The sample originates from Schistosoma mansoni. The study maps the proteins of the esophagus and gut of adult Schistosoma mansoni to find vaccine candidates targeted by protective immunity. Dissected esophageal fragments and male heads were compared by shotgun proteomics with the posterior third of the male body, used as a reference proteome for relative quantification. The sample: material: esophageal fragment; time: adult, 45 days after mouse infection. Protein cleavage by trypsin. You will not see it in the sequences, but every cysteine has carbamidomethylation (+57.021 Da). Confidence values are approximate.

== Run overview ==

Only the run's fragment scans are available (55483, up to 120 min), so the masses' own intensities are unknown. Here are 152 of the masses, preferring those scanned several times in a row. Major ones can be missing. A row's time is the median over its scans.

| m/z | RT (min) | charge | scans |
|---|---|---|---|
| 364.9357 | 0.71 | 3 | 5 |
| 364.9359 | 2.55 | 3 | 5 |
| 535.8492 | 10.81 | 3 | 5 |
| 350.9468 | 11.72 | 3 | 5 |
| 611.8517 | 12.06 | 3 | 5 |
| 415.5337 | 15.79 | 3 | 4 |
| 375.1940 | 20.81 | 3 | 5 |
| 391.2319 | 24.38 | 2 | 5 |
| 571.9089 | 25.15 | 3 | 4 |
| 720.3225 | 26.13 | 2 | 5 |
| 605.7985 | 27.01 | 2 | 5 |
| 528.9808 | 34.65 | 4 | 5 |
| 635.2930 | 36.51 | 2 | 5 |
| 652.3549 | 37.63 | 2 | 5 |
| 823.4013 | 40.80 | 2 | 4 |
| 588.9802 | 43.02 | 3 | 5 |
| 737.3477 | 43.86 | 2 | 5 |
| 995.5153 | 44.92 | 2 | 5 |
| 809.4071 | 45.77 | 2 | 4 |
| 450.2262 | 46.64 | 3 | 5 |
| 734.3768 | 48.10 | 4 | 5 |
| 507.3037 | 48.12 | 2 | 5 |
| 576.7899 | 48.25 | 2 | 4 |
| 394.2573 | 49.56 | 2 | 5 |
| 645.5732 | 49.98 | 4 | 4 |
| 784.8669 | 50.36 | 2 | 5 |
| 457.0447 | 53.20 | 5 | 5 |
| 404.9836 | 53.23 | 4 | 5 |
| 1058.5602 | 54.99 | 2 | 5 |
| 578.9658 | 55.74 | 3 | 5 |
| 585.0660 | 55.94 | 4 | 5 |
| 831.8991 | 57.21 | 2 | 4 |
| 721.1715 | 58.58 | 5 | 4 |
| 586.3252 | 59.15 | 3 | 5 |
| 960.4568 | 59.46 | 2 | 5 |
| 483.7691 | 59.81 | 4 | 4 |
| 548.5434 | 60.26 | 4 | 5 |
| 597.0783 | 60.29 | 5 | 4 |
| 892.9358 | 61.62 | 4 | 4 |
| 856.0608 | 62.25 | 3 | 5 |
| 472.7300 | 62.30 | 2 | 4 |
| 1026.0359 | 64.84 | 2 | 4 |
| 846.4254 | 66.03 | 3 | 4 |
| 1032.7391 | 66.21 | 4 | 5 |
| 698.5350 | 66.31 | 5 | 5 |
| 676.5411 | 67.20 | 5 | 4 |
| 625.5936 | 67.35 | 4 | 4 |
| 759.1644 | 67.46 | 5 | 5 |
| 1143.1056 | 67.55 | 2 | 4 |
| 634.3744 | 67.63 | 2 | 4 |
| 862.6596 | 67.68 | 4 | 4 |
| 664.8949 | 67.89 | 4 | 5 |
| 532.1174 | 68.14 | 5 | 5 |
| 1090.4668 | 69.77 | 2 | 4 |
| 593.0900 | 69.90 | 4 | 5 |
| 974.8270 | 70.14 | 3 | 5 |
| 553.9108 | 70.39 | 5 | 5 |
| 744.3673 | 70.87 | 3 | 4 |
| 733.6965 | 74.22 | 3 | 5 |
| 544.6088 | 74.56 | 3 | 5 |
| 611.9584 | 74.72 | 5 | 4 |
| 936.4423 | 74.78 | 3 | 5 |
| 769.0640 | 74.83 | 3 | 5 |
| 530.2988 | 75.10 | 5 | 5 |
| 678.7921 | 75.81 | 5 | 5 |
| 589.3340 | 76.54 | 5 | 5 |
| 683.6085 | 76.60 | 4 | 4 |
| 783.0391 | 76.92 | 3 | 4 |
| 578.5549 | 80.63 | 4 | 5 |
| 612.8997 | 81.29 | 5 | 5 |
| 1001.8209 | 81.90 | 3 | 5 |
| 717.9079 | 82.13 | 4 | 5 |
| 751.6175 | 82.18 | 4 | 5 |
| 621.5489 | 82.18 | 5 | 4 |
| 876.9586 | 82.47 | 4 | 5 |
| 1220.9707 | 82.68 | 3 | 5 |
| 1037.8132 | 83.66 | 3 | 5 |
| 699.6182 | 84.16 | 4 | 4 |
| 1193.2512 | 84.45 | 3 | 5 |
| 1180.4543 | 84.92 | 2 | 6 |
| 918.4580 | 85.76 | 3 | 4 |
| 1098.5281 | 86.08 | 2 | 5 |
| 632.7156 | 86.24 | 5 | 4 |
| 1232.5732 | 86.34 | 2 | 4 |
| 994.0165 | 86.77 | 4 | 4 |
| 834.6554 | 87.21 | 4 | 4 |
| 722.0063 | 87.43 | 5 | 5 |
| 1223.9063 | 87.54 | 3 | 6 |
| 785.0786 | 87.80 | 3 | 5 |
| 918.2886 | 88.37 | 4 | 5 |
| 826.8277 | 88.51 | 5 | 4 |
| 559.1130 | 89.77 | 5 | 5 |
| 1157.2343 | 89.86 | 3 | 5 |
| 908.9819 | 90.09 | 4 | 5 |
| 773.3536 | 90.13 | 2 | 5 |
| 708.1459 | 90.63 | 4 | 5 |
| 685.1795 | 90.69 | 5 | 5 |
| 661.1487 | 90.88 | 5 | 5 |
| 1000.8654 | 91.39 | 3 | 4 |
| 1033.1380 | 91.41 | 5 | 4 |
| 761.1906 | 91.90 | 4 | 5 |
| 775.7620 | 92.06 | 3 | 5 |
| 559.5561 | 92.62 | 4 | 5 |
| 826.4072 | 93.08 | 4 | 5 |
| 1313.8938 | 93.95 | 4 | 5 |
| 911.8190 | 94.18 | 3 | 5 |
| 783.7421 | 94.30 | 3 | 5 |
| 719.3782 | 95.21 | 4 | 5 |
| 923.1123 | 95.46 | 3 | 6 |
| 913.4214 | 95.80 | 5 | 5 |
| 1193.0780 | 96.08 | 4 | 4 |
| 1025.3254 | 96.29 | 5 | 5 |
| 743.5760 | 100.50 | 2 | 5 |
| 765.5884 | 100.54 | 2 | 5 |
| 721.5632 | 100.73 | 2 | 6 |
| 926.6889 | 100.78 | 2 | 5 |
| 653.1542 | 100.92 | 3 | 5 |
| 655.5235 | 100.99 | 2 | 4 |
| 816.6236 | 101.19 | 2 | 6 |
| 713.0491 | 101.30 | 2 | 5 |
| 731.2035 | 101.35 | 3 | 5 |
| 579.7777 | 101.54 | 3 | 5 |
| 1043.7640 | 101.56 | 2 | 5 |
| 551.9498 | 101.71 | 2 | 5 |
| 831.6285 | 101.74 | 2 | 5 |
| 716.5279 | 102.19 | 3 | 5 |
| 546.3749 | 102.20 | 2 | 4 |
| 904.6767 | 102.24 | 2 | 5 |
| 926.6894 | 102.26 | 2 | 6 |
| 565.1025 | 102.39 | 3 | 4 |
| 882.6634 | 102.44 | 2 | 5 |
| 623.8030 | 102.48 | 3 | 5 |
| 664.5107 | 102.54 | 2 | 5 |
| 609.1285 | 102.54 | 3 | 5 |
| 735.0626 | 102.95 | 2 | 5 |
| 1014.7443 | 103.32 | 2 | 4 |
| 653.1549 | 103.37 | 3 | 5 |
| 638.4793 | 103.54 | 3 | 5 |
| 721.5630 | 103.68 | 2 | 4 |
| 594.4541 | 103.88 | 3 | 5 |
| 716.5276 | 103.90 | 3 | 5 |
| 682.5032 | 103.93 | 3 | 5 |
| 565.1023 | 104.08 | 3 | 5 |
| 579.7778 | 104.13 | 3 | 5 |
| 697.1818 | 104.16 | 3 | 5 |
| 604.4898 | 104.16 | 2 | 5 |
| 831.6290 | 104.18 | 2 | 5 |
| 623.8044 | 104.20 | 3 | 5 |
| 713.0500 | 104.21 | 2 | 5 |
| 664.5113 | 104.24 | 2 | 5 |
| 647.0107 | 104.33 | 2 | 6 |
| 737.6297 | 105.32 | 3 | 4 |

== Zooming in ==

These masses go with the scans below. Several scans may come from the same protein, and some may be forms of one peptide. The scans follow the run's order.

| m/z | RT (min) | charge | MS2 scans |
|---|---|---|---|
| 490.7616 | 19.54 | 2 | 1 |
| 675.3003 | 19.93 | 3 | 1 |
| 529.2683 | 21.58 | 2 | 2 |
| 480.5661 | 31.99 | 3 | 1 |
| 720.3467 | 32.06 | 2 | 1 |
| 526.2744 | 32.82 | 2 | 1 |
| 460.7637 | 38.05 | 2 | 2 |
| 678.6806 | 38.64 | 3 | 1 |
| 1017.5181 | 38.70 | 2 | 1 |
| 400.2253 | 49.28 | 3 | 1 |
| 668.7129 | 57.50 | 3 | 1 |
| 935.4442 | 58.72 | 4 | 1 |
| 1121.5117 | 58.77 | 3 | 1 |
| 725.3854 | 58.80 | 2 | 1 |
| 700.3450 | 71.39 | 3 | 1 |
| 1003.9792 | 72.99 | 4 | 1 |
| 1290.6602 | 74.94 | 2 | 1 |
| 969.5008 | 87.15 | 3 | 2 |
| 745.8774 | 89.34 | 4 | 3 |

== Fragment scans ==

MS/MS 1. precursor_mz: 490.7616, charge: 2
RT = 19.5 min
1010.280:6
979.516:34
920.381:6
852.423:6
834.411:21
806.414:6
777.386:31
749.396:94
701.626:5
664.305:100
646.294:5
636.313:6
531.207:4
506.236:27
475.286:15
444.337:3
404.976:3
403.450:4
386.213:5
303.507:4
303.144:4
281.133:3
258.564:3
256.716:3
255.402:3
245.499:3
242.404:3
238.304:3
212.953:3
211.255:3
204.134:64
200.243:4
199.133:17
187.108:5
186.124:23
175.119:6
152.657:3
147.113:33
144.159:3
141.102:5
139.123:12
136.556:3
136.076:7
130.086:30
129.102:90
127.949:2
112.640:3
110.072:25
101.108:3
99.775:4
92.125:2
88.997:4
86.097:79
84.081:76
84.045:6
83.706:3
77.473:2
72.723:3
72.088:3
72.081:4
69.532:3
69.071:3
Peaks accounted for: 147.113 = y1 +K, 204.134 = y2 +G, 475.286 = y5 +TGI, 506.236 = b4, 664.305 = b6 +TG, 777.386 = b7 +I, 834.411 = b8 +G, 129.102 = y1-H2O, 130.086 = y1-NH3, 186.124 = y2-H2O, 187.108 = y2-NH3, 303.144 = b2-NH3, 646.294 = b6-H2O, 636.313 = a6, 749.396 = a7, 806.414 = a8, 84.081 = immonium K-NH3, 86.097 = immonium L/I, 101.108 = immonium K, 136.076 = immonium Y
First choice: YRADTGIGK (highly likely, 95%)
Source protein: Eukaryotic translation initiation factor 4C (G4VMA1)

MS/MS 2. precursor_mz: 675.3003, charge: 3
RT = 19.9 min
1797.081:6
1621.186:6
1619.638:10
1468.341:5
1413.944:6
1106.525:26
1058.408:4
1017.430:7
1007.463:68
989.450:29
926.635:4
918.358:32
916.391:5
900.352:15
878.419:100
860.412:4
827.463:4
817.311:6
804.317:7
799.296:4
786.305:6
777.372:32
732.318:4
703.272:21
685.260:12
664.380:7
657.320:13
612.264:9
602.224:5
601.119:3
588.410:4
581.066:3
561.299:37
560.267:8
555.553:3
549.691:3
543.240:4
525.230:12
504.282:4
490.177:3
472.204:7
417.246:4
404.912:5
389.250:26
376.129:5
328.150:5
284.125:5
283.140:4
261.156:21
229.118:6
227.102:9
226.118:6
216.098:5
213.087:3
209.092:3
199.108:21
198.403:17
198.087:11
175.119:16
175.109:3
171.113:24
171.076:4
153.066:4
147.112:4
Peaks accounted for: 147.112 = y1 +K, 261.156 = y2 +N, 389.250 = y3 +K, 504.282 = y4 +D, 561.299 = y5 +G, 777.372 = y7 +TD, 878.419 = y8 +T, 1007.463 = y9 +E, 1106.525 = y10 +V, 199.108 = b2 +TP, 328.150 = b3 +E, 472.204 = b5 +GS, 543.240 = b6 +A, 703.272 = b7 +C, 804.317 = b8 +T, 918.358 = b9 +N, 1017.430 = b10 +V, 860.412 = y8-H2O, 989.450 = y9-H2O, 732.318 = y13-H2O++, 525.230 = b6-H2O, 685.260 = b7-H2O, 786.305 = b8-H2O, 900.352 = b9-H2O, 171.113 = a2, 198.087 = int. TN-H2O, 209.092 = int. PE-H2O, 216.098 = int. TN, 227.102 = int. PE, 229.118 = int. VE, 284.125 = int. PEG, 376.129 = int. CTN, 602.224 = int. PEGSAC
First choice: TPEGSACTNVETTDGDKNK (almost certain, 98%)
Source protein: 26S proteasome non-ATPase regulatory subunit 1 (A0A5K4FCI3)

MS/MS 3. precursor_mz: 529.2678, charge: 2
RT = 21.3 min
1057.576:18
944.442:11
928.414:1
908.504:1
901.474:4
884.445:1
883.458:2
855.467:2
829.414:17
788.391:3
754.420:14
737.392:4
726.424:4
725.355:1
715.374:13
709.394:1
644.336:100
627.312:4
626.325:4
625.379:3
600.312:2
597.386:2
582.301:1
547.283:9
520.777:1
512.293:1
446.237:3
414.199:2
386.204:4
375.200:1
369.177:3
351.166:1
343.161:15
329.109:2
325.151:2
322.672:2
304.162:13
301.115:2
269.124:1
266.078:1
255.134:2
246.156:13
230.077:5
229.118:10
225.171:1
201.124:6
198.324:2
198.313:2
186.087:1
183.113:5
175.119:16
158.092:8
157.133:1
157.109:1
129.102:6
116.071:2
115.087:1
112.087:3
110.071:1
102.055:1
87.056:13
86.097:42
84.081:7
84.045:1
Peaks accounted for: 175.119 = y1 +R, 246.156 = y2 +A, 375.200 = y3 +E, 446.237 = y4 +A, 547.283 = y5 +T, 644.336 = y6 +P, 322.672 = y6++, 715.374 = y7 +A, 829.414 = y8 +N, 944.442 = y9 +D, 229.118 = b2 +LD, 343.161 = b3 +N, 414.199 = b4 +A, 157.109 = y1-H2O, 158.092 = y1-NH3, 626.325 = y6-H2O, 627.312 = y6-NH3, 325.151 = b3-H2O, 201.124 = a2, 386.204 = a4, 186.087 = int. NA, 230.077 = int. DN, 301.115 = int. DNA, 84.045 = immonium E-H2O, 86.097 = immonium L/I, 87.056 = immonium N, 102.055 = immonium E, 112.087 = immonium R-NH3
First choice: LDNAPTAEAR (almost certain, 99%)
Source protein: V-type proton ATPase subunit H (A0A5K4F3X0)
Another precursor seems to contribute: RIQNLEER, 2+, precursor 529.29. Ions: 304.162 = y2, 512.293 = b4, 625.379 = b5, 754.420 = b6, 788.391 = y6, 883.458 = b7, 901.474 = y7

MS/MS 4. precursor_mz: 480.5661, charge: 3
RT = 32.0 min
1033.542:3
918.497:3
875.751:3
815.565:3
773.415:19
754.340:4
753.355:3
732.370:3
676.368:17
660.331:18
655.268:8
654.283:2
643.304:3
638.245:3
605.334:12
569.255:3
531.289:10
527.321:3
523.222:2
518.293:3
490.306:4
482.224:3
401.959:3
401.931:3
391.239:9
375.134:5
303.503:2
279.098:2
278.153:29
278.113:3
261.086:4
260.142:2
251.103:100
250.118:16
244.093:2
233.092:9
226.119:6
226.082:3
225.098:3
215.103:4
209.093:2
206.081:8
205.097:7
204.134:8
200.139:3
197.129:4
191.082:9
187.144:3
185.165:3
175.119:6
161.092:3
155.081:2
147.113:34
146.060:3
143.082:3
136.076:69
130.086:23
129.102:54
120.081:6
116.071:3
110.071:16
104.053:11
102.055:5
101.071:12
Peaks accounted for: 147.113 = y1 +K, 278.153 = y2 +M, 391.239 = y3 +I, 490.306 = y4 +V, 605.334 = y5 +D, 676.368 = y6 +A, 918.497 = y8 +NK, 1033.542 = y9 +D, 279.098 = b2 +DY, 129.102 = y1-H2O, 130.086 = y1-NH3, 260.142 = y2-H2O, 261.086 = b2-H2O, 251.103 = a2, 200.139 = int. KA, 215.103 = int. DV, 244.093 = int. QD, 101.071 = immonium Q, 104.053 = immonium M, 136.076 = immonium Y
First choice: DYQDNKADVIMK (almost certain, 99%)
Source protein: Eukaryotic translation initiation factor 4C (G4VMA1)

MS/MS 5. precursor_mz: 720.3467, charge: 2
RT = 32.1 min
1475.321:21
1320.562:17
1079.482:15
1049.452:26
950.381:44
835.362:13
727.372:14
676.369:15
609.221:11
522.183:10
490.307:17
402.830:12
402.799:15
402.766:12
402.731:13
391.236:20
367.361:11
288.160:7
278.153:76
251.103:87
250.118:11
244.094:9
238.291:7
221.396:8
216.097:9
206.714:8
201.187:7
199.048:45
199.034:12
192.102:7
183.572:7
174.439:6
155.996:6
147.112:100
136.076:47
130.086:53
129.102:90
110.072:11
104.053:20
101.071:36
The same neutral mass as scan 4, in a different charge state and at about the same time. Shared peaks include scan 4's y1, y2, y3, y4 and y6.
Peaks accounted for: 147.112 = y1 +K, 278.153 = y2 +M, 391.236 = y3 +I, 490.307 = y4 +V, 676.369 = y6 +AD, 402.731 = y7++ +K, 522.183 = b4, 835.362 = b7 +NKA, 950.381 = b8 +D, 1049.452 = b9 +V, 129.102 = y1-H2O, 130.086 = y1-NH3, 251.103 = a2, 216.097 = int. QD-CO, 244.094 = int. QD, 101.071 = immonium Q, 104.053 = immonium M, 136.076 = immonium Y
First choice: DYQDNKADVIMK (almost certain, 99%)
Source protein: Eukaryotic translation initiation factor 4C (G4VMA1)

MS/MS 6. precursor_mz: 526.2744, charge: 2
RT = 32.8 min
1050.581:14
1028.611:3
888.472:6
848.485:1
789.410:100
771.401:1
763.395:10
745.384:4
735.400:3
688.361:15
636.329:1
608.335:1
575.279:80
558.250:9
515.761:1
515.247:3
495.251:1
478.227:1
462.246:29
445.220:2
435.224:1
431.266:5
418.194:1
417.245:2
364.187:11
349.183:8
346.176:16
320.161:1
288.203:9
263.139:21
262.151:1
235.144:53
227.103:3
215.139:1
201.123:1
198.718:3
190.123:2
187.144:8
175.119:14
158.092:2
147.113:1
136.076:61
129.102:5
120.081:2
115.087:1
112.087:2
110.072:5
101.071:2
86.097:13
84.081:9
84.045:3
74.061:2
Peaks accounted for: 175.119 = y1 +R, 262.151 = y2 +S, 349.183 = y3 +S, 478.227 = y4 +E, 575.279 = y5 +P, 688.361 = y6 +L, 789.410 = y7 +T, 888.472 = y8 +V, 263.139 = b2 +YV, 364.187 = b3 +T, 158.092 = y1-NH3, 558.250 = y5-NH3, 771.401 = y7-H2O, 346.176 = b3-H2O, 235.144 = a2, 187.144 = int. TL-CO, 201.123 = int. VT, 215.139 = int. TL, 227.103 = int. PE, 74.061 = immonium T, 84.045 = immonium E-H2O, 86.097 = immonium L/I, 112.087 = immonium R-NH3, 136.076 = immonium Y
First choice: YVTLPESSR (almost certain, 99%)
Source protein: 26S proteasome non-ATPase regulatory subunit 1 (A0A5K4FCI3)

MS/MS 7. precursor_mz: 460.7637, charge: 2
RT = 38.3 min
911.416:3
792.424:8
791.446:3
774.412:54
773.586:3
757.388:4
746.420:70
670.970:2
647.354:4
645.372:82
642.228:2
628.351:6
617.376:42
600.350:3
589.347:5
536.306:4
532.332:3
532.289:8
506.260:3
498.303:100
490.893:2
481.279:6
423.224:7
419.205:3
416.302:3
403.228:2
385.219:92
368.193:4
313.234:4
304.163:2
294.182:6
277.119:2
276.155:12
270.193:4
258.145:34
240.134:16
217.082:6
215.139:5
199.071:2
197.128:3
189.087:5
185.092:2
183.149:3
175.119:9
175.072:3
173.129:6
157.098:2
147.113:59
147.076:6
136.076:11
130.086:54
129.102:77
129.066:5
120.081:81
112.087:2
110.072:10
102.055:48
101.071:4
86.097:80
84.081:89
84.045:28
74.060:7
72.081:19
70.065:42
Peaks accounted for: 147.113 = y1 +K, 276.155 = y2 +E, 423.224 = y3 +F, 536.306 = y4 +I, 270.193 = b2 +RL, 385.219 = b3 +D, 498.303 = b4 +I, 645.372 = b5 +F, 774.412 = b6 +E, 129.102 = y1-H2O, 130.086 = y1-NH3, 258.145 = y2-H2O, 368.193 = b3-NH3, 481.279 = b4-NH3, 628.351 = b5-NH3, 757.388 = b6-NH3, 617.376 = a5, 746.420 = a6, 277.119 = int. FE, 84.045 = immonium E-H2O, 84.081 = immonium K-NH3, 86.097 = immonium L/I, 102.055 = immonium E, 112.087 = immonium R-NH3, 120.081 = immonium F
First choice: RLDIFEK (almost certain, 99%)
Source protein: 26S proteasome non-ATPase regulatory subunit 1 (A0A5K4FCI3)

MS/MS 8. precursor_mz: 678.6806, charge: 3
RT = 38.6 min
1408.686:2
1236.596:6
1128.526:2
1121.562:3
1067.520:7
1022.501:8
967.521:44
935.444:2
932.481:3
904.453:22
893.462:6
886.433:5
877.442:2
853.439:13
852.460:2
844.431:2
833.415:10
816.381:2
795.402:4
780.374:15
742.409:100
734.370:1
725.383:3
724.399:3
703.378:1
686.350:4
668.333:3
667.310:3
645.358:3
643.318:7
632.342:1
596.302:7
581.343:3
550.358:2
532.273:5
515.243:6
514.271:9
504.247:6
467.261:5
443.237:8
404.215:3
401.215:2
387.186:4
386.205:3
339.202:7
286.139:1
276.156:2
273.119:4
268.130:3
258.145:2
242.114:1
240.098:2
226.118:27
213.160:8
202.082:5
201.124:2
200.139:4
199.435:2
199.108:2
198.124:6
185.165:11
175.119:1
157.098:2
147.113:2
Peaks accounted for: 147.113 = y1 +K, 276.156 = y2 +E, 404.215 = y3 +Q, 532.273 = y4 +Q, 645.358 = y5 +L, 742.409 = y6 +P, 967.521 = y8 +PQ, 202.082 = b2 +SN, 273.119 = b3 +A, 401.215 = b4 +K, 686.350 = b7 +PST, 833.415 = b8 +F, 904.453 = b9 +A, 1067.520 = b10 +Y, 258.145 = y2-H2O, 386.205 = y3-H2O, 387.186 = y3-NH3, 515.243 = y4-NH3, 724.399 = y6-H2O, 852.460 = y7-H2O, 853.439 = y7-NH3, 668.333 = b7-H2O, 198.124 = int. PQ-CO, 200.139 = int. AK, 226.118 = int. PQ, 268.130 = int. PST-H2O, 286.139 = int. PST, 339.202 = int. QPL, 467.261 = int. QPLQ, 504.247 = int. PSTFA, 596.302 = int. PLQQE, 667.310 = int. PSTFAY
First choice: SNAKPSTFAYPQPLQQEK (almost certain, 99%)
Source protein: 26S proteasome non-ATPase regulatory subunit 1 (A0A5K4FCI3)

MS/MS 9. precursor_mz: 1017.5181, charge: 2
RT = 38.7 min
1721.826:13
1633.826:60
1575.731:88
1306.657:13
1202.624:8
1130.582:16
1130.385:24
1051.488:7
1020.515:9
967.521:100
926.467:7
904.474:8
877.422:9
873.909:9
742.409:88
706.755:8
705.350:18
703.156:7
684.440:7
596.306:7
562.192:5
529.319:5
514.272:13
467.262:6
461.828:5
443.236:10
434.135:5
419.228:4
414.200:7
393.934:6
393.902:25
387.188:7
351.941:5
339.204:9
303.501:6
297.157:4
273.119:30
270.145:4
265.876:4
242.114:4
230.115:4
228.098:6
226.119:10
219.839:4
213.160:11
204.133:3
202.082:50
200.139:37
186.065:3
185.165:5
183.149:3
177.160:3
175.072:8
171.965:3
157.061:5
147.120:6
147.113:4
The same neutral mass as scan 8, at another charge and at about the same time. Recurring here: that scan's b2, b3, y1, y6 and y8.
Peaks accounted for: 147.113 = y1 +K, 742.409 = y6, 967.521 = y8 +PQ, 1130.582 = y9 +Y, 1633.826 = y14, 202.082 = b2 +SN, 273.119 = b3 +A, 387.188 = y3-NH3, 200.139 = int. AK, 226.119 = int. PQ, 339.204 = int. QPL, 467.262 = int. QPLQ, 596.306 = int. PLQQE
First choice: SNAKPSTFAYPQPLQQEK (highly likely, 90%)
Source protein: 26S proteasome non-ATPase regulatory subunit 1 (A0A5K4FCI3)

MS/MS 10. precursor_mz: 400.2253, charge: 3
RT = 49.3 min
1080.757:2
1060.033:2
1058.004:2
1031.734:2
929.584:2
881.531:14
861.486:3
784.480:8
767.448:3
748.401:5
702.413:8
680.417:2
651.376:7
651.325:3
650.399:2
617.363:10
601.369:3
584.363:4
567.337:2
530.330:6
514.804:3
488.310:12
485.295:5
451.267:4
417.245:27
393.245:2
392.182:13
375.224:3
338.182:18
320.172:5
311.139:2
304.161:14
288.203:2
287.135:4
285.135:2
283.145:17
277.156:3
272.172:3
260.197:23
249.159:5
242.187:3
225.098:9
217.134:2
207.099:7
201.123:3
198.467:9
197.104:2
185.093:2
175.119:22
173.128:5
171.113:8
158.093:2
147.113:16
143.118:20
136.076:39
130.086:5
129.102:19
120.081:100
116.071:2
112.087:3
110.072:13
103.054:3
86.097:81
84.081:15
Peaks accounted for: 175.119 = y1 +R, 304.161 = y2 +E, 417.245 = y3 +I, 530.330 = y4 +L, 617.363 = y5 +S, 748.401 = y6 +M, 861.486 = y7 +I, 201.123 = b2 +LS, 338.182 = b3 +H, 451.267 = b4 +I, 158.093 = y1-NH3, 287.135 = y2-NH3, 320.172 = b3-H2O, 217.134 = b4-H2O++, 651.325 = b6-H2O, 173.128 = a2, 86.097 = immonium L/I, 110.072 = immonium H, 112.087 = immonium R-NH3
First choice: LSHIMSLIER (almost certain, 99%)
Source protein: 26S proteasome non-ATPase regulatory subunit 1 (A0A5K4FCI3)

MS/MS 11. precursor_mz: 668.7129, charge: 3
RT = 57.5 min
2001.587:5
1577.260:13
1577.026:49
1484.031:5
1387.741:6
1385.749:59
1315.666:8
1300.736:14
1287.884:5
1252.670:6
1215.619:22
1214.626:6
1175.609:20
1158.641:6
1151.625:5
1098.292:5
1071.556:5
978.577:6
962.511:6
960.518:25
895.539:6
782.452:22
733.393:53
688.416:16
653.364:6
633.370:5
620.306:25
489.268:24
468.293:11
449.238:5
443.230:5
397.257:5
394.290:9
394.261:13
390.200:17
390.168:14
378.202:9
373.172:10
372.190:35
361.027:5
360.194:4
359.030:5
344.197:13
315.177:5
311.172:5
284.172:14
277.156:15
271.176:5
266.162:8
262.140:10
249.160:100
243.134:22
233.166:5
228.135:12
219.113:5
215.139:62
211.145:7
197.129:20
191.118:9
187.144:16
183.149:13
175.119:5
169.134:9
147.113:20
Peaks accounted for: 147.113 = y1 +K, 262.140 = y2 +D, 390.200 = y3 +Q, 489.268 = y4 +V, 620.306 = y5 +M, 733.393 = y6 +L, 960.518 = y9 +GGI, 1175.609 = y11 +SQ, 1385.749 = y13 +PI, 277.156 = b2 +YI, 378.202 = b3 +T, 372.190 = y3-H2O, 373.172 = y3-NH3, 1071.556 = y10-NH3, 360.194 = b3-H2O, 249.160 = a2, 183.149 = int. PI-CO, 187.144 = int. IT-CO, 197.129 = int. IT-H2O, 211.145 = int. PI, 215.139 = int. IT, 228.135 = int. VQ
First choice: YITLKPISQGGILMVQDK (almost certain, 99%)
Source protein: 26S proteasome non-ATPase regulatory subunit 1 (A0A5K4FCI3)
Another precursor seems to contribute: ELFAAGVTGDM(ox)LNSLALHK, 3+, precursor 668.35. Ions: 243.134 = b2, 284.172 = y2, 397.257 = y3, 468.293 = y4, 782.452 = y7, 895.539 = y8, 1214.626 = y11, 1315.666 = y12

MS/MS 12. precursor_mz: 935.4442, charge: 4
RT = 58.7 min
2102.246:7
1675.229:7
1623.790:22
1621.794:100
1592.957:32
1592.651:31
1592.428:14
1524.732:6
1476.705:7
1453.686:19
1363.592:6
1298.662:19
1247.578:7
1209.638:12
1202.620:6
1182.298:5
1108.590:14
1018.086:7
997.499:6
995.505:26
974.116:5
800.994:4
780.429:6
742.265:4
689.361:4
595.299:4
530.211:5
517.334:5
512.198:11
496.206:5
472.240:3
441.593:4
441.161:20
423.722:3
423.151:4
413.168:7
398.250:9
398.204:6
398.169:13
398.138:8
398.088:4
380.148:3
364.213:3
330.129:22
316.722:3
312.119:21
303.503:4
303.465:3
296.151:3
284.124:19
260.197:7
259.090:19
Peaks accounted for: 260.197 = y2 +IK, 517.334 = y4 +KE, 995.505 = y8, 1108.590 = y9 +L, 1209.638 = y10 +T, 1524.732 = y13 +ADE, 1621.794 = y14 +P, 330.129 = b3 +EAE, 530.211 = b5 +EA, 312.119 = b3-H2O, 441.161 = b4-H2O, 512.198 = b5-H2O, 284.124 = int. PAD, 413.168 = int. PADE
First choice: EAEEAVETASSGETNKEIEIPADETLSEFDKEIK (highly likely, 90%)
Source protein: 26S proteasome non-ATPase regulatory subunit 1 (A0A5K4FCI3)

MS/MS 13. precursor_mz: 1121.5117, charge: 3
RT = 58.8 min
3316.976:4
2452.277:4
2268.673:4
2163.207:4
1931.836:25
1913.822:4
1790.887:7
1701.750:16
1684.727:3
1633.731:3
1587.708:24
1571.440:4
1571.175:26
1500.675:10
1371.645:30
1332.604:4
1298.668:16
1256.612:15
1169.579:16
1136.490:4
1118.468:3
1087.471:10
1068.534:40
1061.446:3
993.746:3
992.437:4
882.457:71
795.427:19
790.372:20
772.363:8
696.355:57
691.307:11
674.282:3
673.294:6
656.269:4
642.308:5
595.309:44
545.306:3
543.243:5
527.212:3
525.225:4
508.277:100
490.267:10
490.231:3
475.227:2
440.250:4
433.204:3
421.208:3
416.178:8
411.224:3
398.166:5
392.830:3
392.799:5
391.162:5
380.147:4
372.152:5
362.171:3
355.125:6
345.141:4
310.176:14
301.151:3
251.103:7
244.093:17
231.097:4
Peaks accounted for: 310.176 = y2 +YK, 411.224 = y3 +T, 508.277 = y4 +P, 595.309 = y5 +S, 696.355 = y6 +T, 795.427 = y7 +V, 882.457 = y8 +S, 1068.534 = y9 +W, 1169.579 = y10 +T, 1256.612 = y11 +S, 1371.645 = y12 +D, 1500.675 = y13 +E, 1587.708 = y14 +S, 1701.750 = y15 +N, 1931.836 = y17 +TE, 301.151 = b3 +TAQ, 416.178 = b4 +D, 691.307 = b6 +QF, 790.372 = b7 +V, 992.437 = b9 +DS, 1136.490 = b11 +SG, 1332.604 = b13 +PV, 490.267 = y4-H2O, 1684.727 = y15-NH3, 1913.822 = y17-H2O, 398.166 = b4-H2O, 527.212 = b5-NH3, 673.294 = b6-H2O, 674.282 = b6-NH3, 772.363 = b7-H2O, 1061.446 = b10-H2O, 1118.468 = b11-H2O, 231.097 = int. TE, 244.093 = int. QD, 345.141 = int. TEN, 362.171 = int. FVD, 372.152 = int. QDQ, 391.162 = int. DQF, 490.231 = int. DQFV
First choice: TAQDQFVDSSGPVVTENSEDSTWSVTSPTYK (almost certain, 99%)
Source protein: 26S proteasome non-ATPase regulatory subunit 1 (A0A5K4FCI3)

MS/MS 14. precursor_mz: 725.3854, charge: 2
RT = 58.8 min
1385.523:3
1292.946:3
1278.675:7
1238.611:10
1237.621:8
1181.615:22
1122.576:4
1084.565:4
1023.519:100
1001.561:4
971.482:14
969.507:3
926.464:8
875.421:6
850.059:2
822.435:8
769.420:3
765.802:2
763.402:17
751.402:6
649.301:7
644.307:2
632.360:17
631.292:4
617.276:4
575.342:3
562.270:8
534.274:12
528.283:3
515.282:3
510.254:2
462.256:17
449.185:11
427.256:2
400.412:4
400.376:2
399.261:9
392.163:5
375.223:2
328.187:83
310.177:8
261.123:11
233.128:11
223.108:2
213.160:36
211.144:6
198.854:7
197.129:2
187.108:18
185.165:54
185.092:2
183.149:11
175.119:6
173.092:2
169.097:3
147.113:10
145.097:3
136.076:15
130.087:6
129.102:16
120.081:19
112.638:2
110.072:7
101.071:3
Peaks accounted for: 147.113 = y1 +K, 375.223 = y3 +VE, 462.256 = y4 +S, 575.342 = y5 +I, 632.360 = y6 +G, 763.402 = y7 +M, 926.464 = y8 +Y, 1023.519 = y9 +P, 1122.576 = y10 +V, 1237.621 = y11 +D, 213.160 = b2 +LV, 328.187 = b3 +D, 427.256 = b4 +V, 129.102 = y1-H2O, 130.087 = y1-NH3, 310.177 = b3-H2O, 185.165 = a2, 399.261 = a4, 169.097 = int. SV-H2O, 187.108 = int. SV, 197.129 = int. VP, 233.128 = int. PY-CO, 261.123 = int. PY, 392.163 = int. PYM, 449.185 = int. PYMG, 562.270 = int. PYMGI, 649.301 = int. PYMGIS, 136.076 = immonium Y
First choice: LVDVPYMGISVEK (almost certain, 99%)
Source protein: long-chain-fatty-acid--CoA ligase (A0A3Q0KRY0)

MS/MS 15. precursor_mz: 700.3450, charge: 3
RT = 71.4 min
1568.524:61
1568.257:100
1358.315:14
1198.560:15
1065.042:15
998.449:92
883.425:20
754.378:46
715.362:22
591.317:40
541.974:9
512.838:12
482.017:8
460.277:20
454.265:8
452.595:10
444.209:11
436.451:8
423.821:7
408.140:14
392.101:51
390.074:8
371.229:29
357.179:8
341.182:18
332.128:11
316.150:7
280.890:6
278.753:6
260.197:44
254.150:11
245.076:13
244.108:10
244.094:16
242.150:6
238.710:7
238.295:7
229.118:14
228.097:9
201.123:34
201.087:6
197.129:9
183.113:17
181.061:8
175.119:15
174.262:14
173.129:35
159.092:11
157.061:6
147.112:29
Peaks accounted for: 147.112 = y1 +K, 260.197 = y2 +L, 460.277 = y4 +AE, 591.317 = y5 +M, 754.378 = y6 +Y, 883.425 = y7 +E, 998.449 = y8 +D, 1198.560 = y10 +SL, 201.123 = b2 +LS, 715.362 = b7, 371.229 = y3-H2O, 183.113 = b2-H2O, 254.150 = b3-H2O, 341.182 = b4-H2O, 454.265 = b5-H2O, 173.129 = a2, 201.087 = int. AE, 229.118 = int. LD, 242.150 = int. IQ, 244.094 = int. QD, 245.076 = int. DE, 316.150 = int. SLD, 332.128 = int. MAE, 357.179 = int. IQD, 408.140 = int. DEY, 444.209 = int. SIQD
First choice: LSASIQDVSSLDEYMAELK (almost certain, 99%)
Source protein: V-type proton ATPase subunit H (A0A5K4F3X0)

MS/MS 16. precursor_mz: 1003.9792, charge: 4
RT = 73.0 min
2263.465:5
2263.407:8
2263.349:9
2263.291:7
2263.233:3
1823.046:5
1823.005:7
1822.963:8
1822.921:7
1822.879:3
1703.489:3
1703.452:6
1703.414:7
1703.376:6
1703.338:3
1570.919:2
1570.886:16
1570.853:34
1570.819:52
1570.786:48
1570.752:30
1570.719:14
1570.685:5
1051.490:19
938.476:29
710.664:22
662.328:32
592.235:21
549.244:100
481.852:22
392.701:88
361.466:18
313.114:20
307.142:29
Peaks accounted for: 307.142 = y2 +CK, 549.244 = y4 +NQ, 662.328 = y5 +L, 938.476 = y7 +YL, 313.114 = b4-H2O
First choice: DASGSSGSVYTEGGGLFALGLIHANHGGTMTEYLLNQCK (about even, 60%) / other (about even, 40%)
Source protein: 26S proteasome non-ATPase regulatory subunit 1 (A0A5K4FCI3), if the peptide is right

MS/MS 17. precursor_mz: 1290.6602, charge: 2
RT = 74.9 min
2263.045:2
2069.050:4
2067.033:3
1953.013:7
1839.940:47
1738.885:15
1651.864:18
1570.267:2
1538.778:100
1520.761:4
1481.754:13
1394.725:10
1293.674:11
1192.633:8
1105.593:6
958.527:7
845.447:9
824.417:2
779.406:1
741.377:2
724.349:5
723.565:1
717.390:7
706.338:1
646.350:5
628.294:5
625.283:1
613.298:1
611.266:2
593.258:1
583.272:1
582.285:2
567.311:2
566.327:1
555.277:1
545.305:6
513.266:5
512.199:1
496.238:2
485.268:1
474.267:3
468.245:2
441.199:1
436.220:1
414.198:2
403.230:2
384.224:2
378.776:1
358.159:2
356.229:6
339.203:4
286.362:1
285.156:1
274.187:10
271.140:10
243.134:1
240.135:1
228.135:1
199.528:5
Peaks accounted for: 274.187 = y2 +VR, 403.230 = y3 +E, 474.267 = y4 +A, 545.305 = y5 +A, 646.350 = y6 +T, 717.390 = y7 +A, 845.447 = y8 +Q, 958.527 = y9 +L, 1105.593 = y10 +F, 1192.633 = y11 +S, 1293.674 = y12 +T, 1394.725 = y13 +T, 1481.754 = y14 +S, 1538.778 = y15 +G, 1651.864 = y16 +I, 1738.885 = y17 +S, 1839.940 = y18 +T, 1953.013 = y19 +I, 271.140 = b3 +VGN, 384.224 = b4 +I, 513.266 = b5 +E, 628.294 = b6 +D, 741.377 = b7 +I, 1520.761 = y15-H2O, 496.238 = b5-NH3, 611.266 = b6-NH3, 724.349 = b7-NH3, 824.417 = b8-H2O, 356.229 = a4, 485.268 = a5, 228.135 = int. NI, 243.134 = int. IE, 285.156 = int. GNI, 358.159 = int. IED, 414.198 = int. GNIE
First choice: VGNIEDITSIGSTTSFLQATAAEVR (almost certain, 99%)
Source protein: V-type proton ATPase subunit H (A0A5K4F3X0)

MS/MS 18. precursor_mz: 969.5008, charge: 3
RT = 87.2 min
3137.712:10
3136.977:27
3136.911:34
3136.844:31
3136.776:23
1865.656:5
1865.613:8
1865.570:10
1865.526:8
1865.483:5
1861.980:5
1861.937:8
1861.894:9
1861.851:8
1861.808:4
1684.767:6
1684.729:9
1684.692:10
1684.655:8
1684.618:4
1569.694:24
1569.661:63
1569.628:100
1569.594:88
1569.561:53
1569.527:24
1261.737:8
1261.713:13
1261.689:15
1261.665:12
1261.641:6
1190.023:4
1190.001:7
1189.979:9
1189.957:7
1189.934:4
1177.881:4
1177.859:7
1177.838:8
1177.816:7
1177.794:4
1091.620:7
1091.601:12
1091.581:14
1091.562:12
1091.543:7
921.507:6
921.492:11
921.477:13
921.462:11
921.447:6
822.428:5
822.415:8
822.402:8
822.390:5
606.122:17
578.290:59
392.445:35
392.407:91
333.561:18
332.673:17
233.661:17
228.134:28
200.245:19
Peaks accounted for: 578.290 = y6, 822.415 = y8 +ML, 921.477 = y9 +V, 1091.581 = y11 +GL, 1261.689 = y13 +GI, 228.134 = b2 +LN
First choice: LNLYQDDAITGEAAGIGIGLVMLGTGSTR (about even, 60%) / other (about even, 40%)
Source protein: 26S proteasome non-ATPase regulatory subunit 1 (A0A5K4FCI3), if the peptide is right

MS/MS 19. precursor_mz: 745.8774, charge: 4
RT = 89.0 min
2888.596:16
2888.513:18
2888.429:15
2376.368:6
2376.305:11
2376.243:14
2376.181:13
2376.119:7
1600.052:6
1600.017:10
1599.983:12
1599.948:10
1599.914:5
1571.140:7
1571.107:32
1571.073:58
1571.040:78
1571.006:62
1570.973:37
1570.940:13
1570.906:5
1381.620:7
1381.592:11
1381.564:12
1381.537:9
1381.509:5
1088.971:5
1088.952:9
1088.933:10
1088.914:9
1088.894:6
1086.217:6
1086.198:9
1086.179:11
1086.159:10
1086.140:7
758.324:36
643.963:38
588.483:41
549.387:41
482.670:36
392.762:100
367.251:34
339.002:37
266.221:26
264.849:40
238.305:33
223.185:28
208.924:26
Peaks accounted for: none made
First choice: no peptide assigned

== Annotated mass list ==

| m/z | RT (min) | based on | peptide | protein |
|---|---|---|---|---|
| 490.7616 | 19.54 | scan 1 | YRADTGIGK | Eukaryotic translation initiation factor 4C (G4VMA1) |
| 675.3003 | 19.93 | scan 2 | TPEGSACTNVETTDGDKNK | 26S proteasome non-ATPase regulatory subunit 1 (A0A5K4FCI3) |
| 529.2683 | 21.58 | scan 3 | LDNAPTAEAR | V-type proton ATPase subunit H (A0A5K4F3X0) |
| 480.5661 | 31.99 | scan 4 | DYQDNKADVIMK | Eukaryotic translation initiation factor 4C (G4VMA1) |
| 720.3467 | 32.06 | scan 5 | DYQDNKADVIMK | Eukaryotic translation initiation factor 4C (G4VMA1) |
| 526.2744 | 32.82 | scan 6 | YVTLPESSR | 26S proteasome non-ATPase regulatory subunit 1 (A0A5K4FCI3) |
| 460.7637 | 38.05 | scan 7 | RLDIFEK | 26S proteasome non-ATPase regulatory subunit 1 (A0A5K4FCI3) |
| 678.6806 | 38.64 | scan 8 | SNAKPSTFAYPQPLQQEK | 26S proteasome non-ATPase regulatory subunit 1 (A0A5K4FCI3) |
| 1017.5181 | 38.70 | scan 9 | SNAKPSTFAYPQPLQQEK | 26S proteasome non-ATPase regulatory subunit 1 (A0A5K4FCI3) |
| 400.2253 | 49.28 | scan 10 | LSHIMSLIER | 26S proteasome non-ATPase regulatory subunit 1 (A0A5K4FCI3) |
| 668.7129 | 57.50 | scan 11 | YITLKPISQGGILMVQDK | 26S proteasome non-ATPase regulatory subunit 1 (A0A5K4FCI3) |
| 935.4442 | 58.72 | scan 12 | EAEEAVETASSGETNKEIEIPADETLSEFDKEIK | 26S proteasome non-ATPase regulatory subunit 1 (A0A5K4FCI3) |
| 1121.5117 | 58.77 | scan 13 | TAQDQFVDSSGPVVTENSEDSTWSVTSPTYK | 26S proteasome non-ATPase regulatory subunit 1 (A0A5K4FCI3) |
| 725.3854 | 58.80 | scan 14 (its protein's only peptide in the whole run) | LVDVPYMGISVEK | long-chain-fatty-acid--CoA ligase (A0A3Q0KRY0) (rests on one peptide) |
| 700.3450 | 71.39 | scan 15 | LSASIQDVSSLDEYMAELK | V-type proton ATPase subunit H (A0A5K4F3X0) |
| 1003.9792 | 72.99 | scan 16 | DASGSSGSVYTEGGGLFALGLIHANHGGTMTEYLLNQCK (uncertain) | 26S proteasome non-ATPase regulatory subunit 1 (A0A5K4FCI3), if the peptide is right |
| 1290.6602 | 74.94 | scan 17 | VGNIEDITSIGSTTSFLQATAAEVR | V-type proton ATPase subunit H (A0A5K4F3X0) |
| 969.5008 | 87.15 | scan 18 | LNLYQDDAITGEAAGIGIGLVMLGTGSTR (uncertain) | 26S proteasome non-ATPase regulatory subunit 1 (A0A5K4FCI3), if the peptide is right |
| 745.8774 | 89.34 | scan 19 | not assigned | - |

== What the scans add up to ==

- Scans 1, 4 and 5: 2 peptides of Eukaryotic translation initiation factor 4C (G4VMA1). These scans cover residues 83-94 and 170-178 of its 186 residues.
- Scans 2, 6, 7, 8, 9, 10, 11, 12 and 13: 8 peptides of 26S proteasome non-ATPase regulatory subunit 1 (A0A5K4FCI3). These scans cover residues 114-144, 175-181, 293-302, 312-330, 335-368, 855-872 and 970-996 of its 1240 residues. Scans 16 and 18 may belong here too.
- Scans 3, 15 and 17: 3 peptides of V-type proton ATPase subunit H (A0A5K4F3X0). These scans cover residues 8-32, 58-67 and 332-350 of its 477 residues.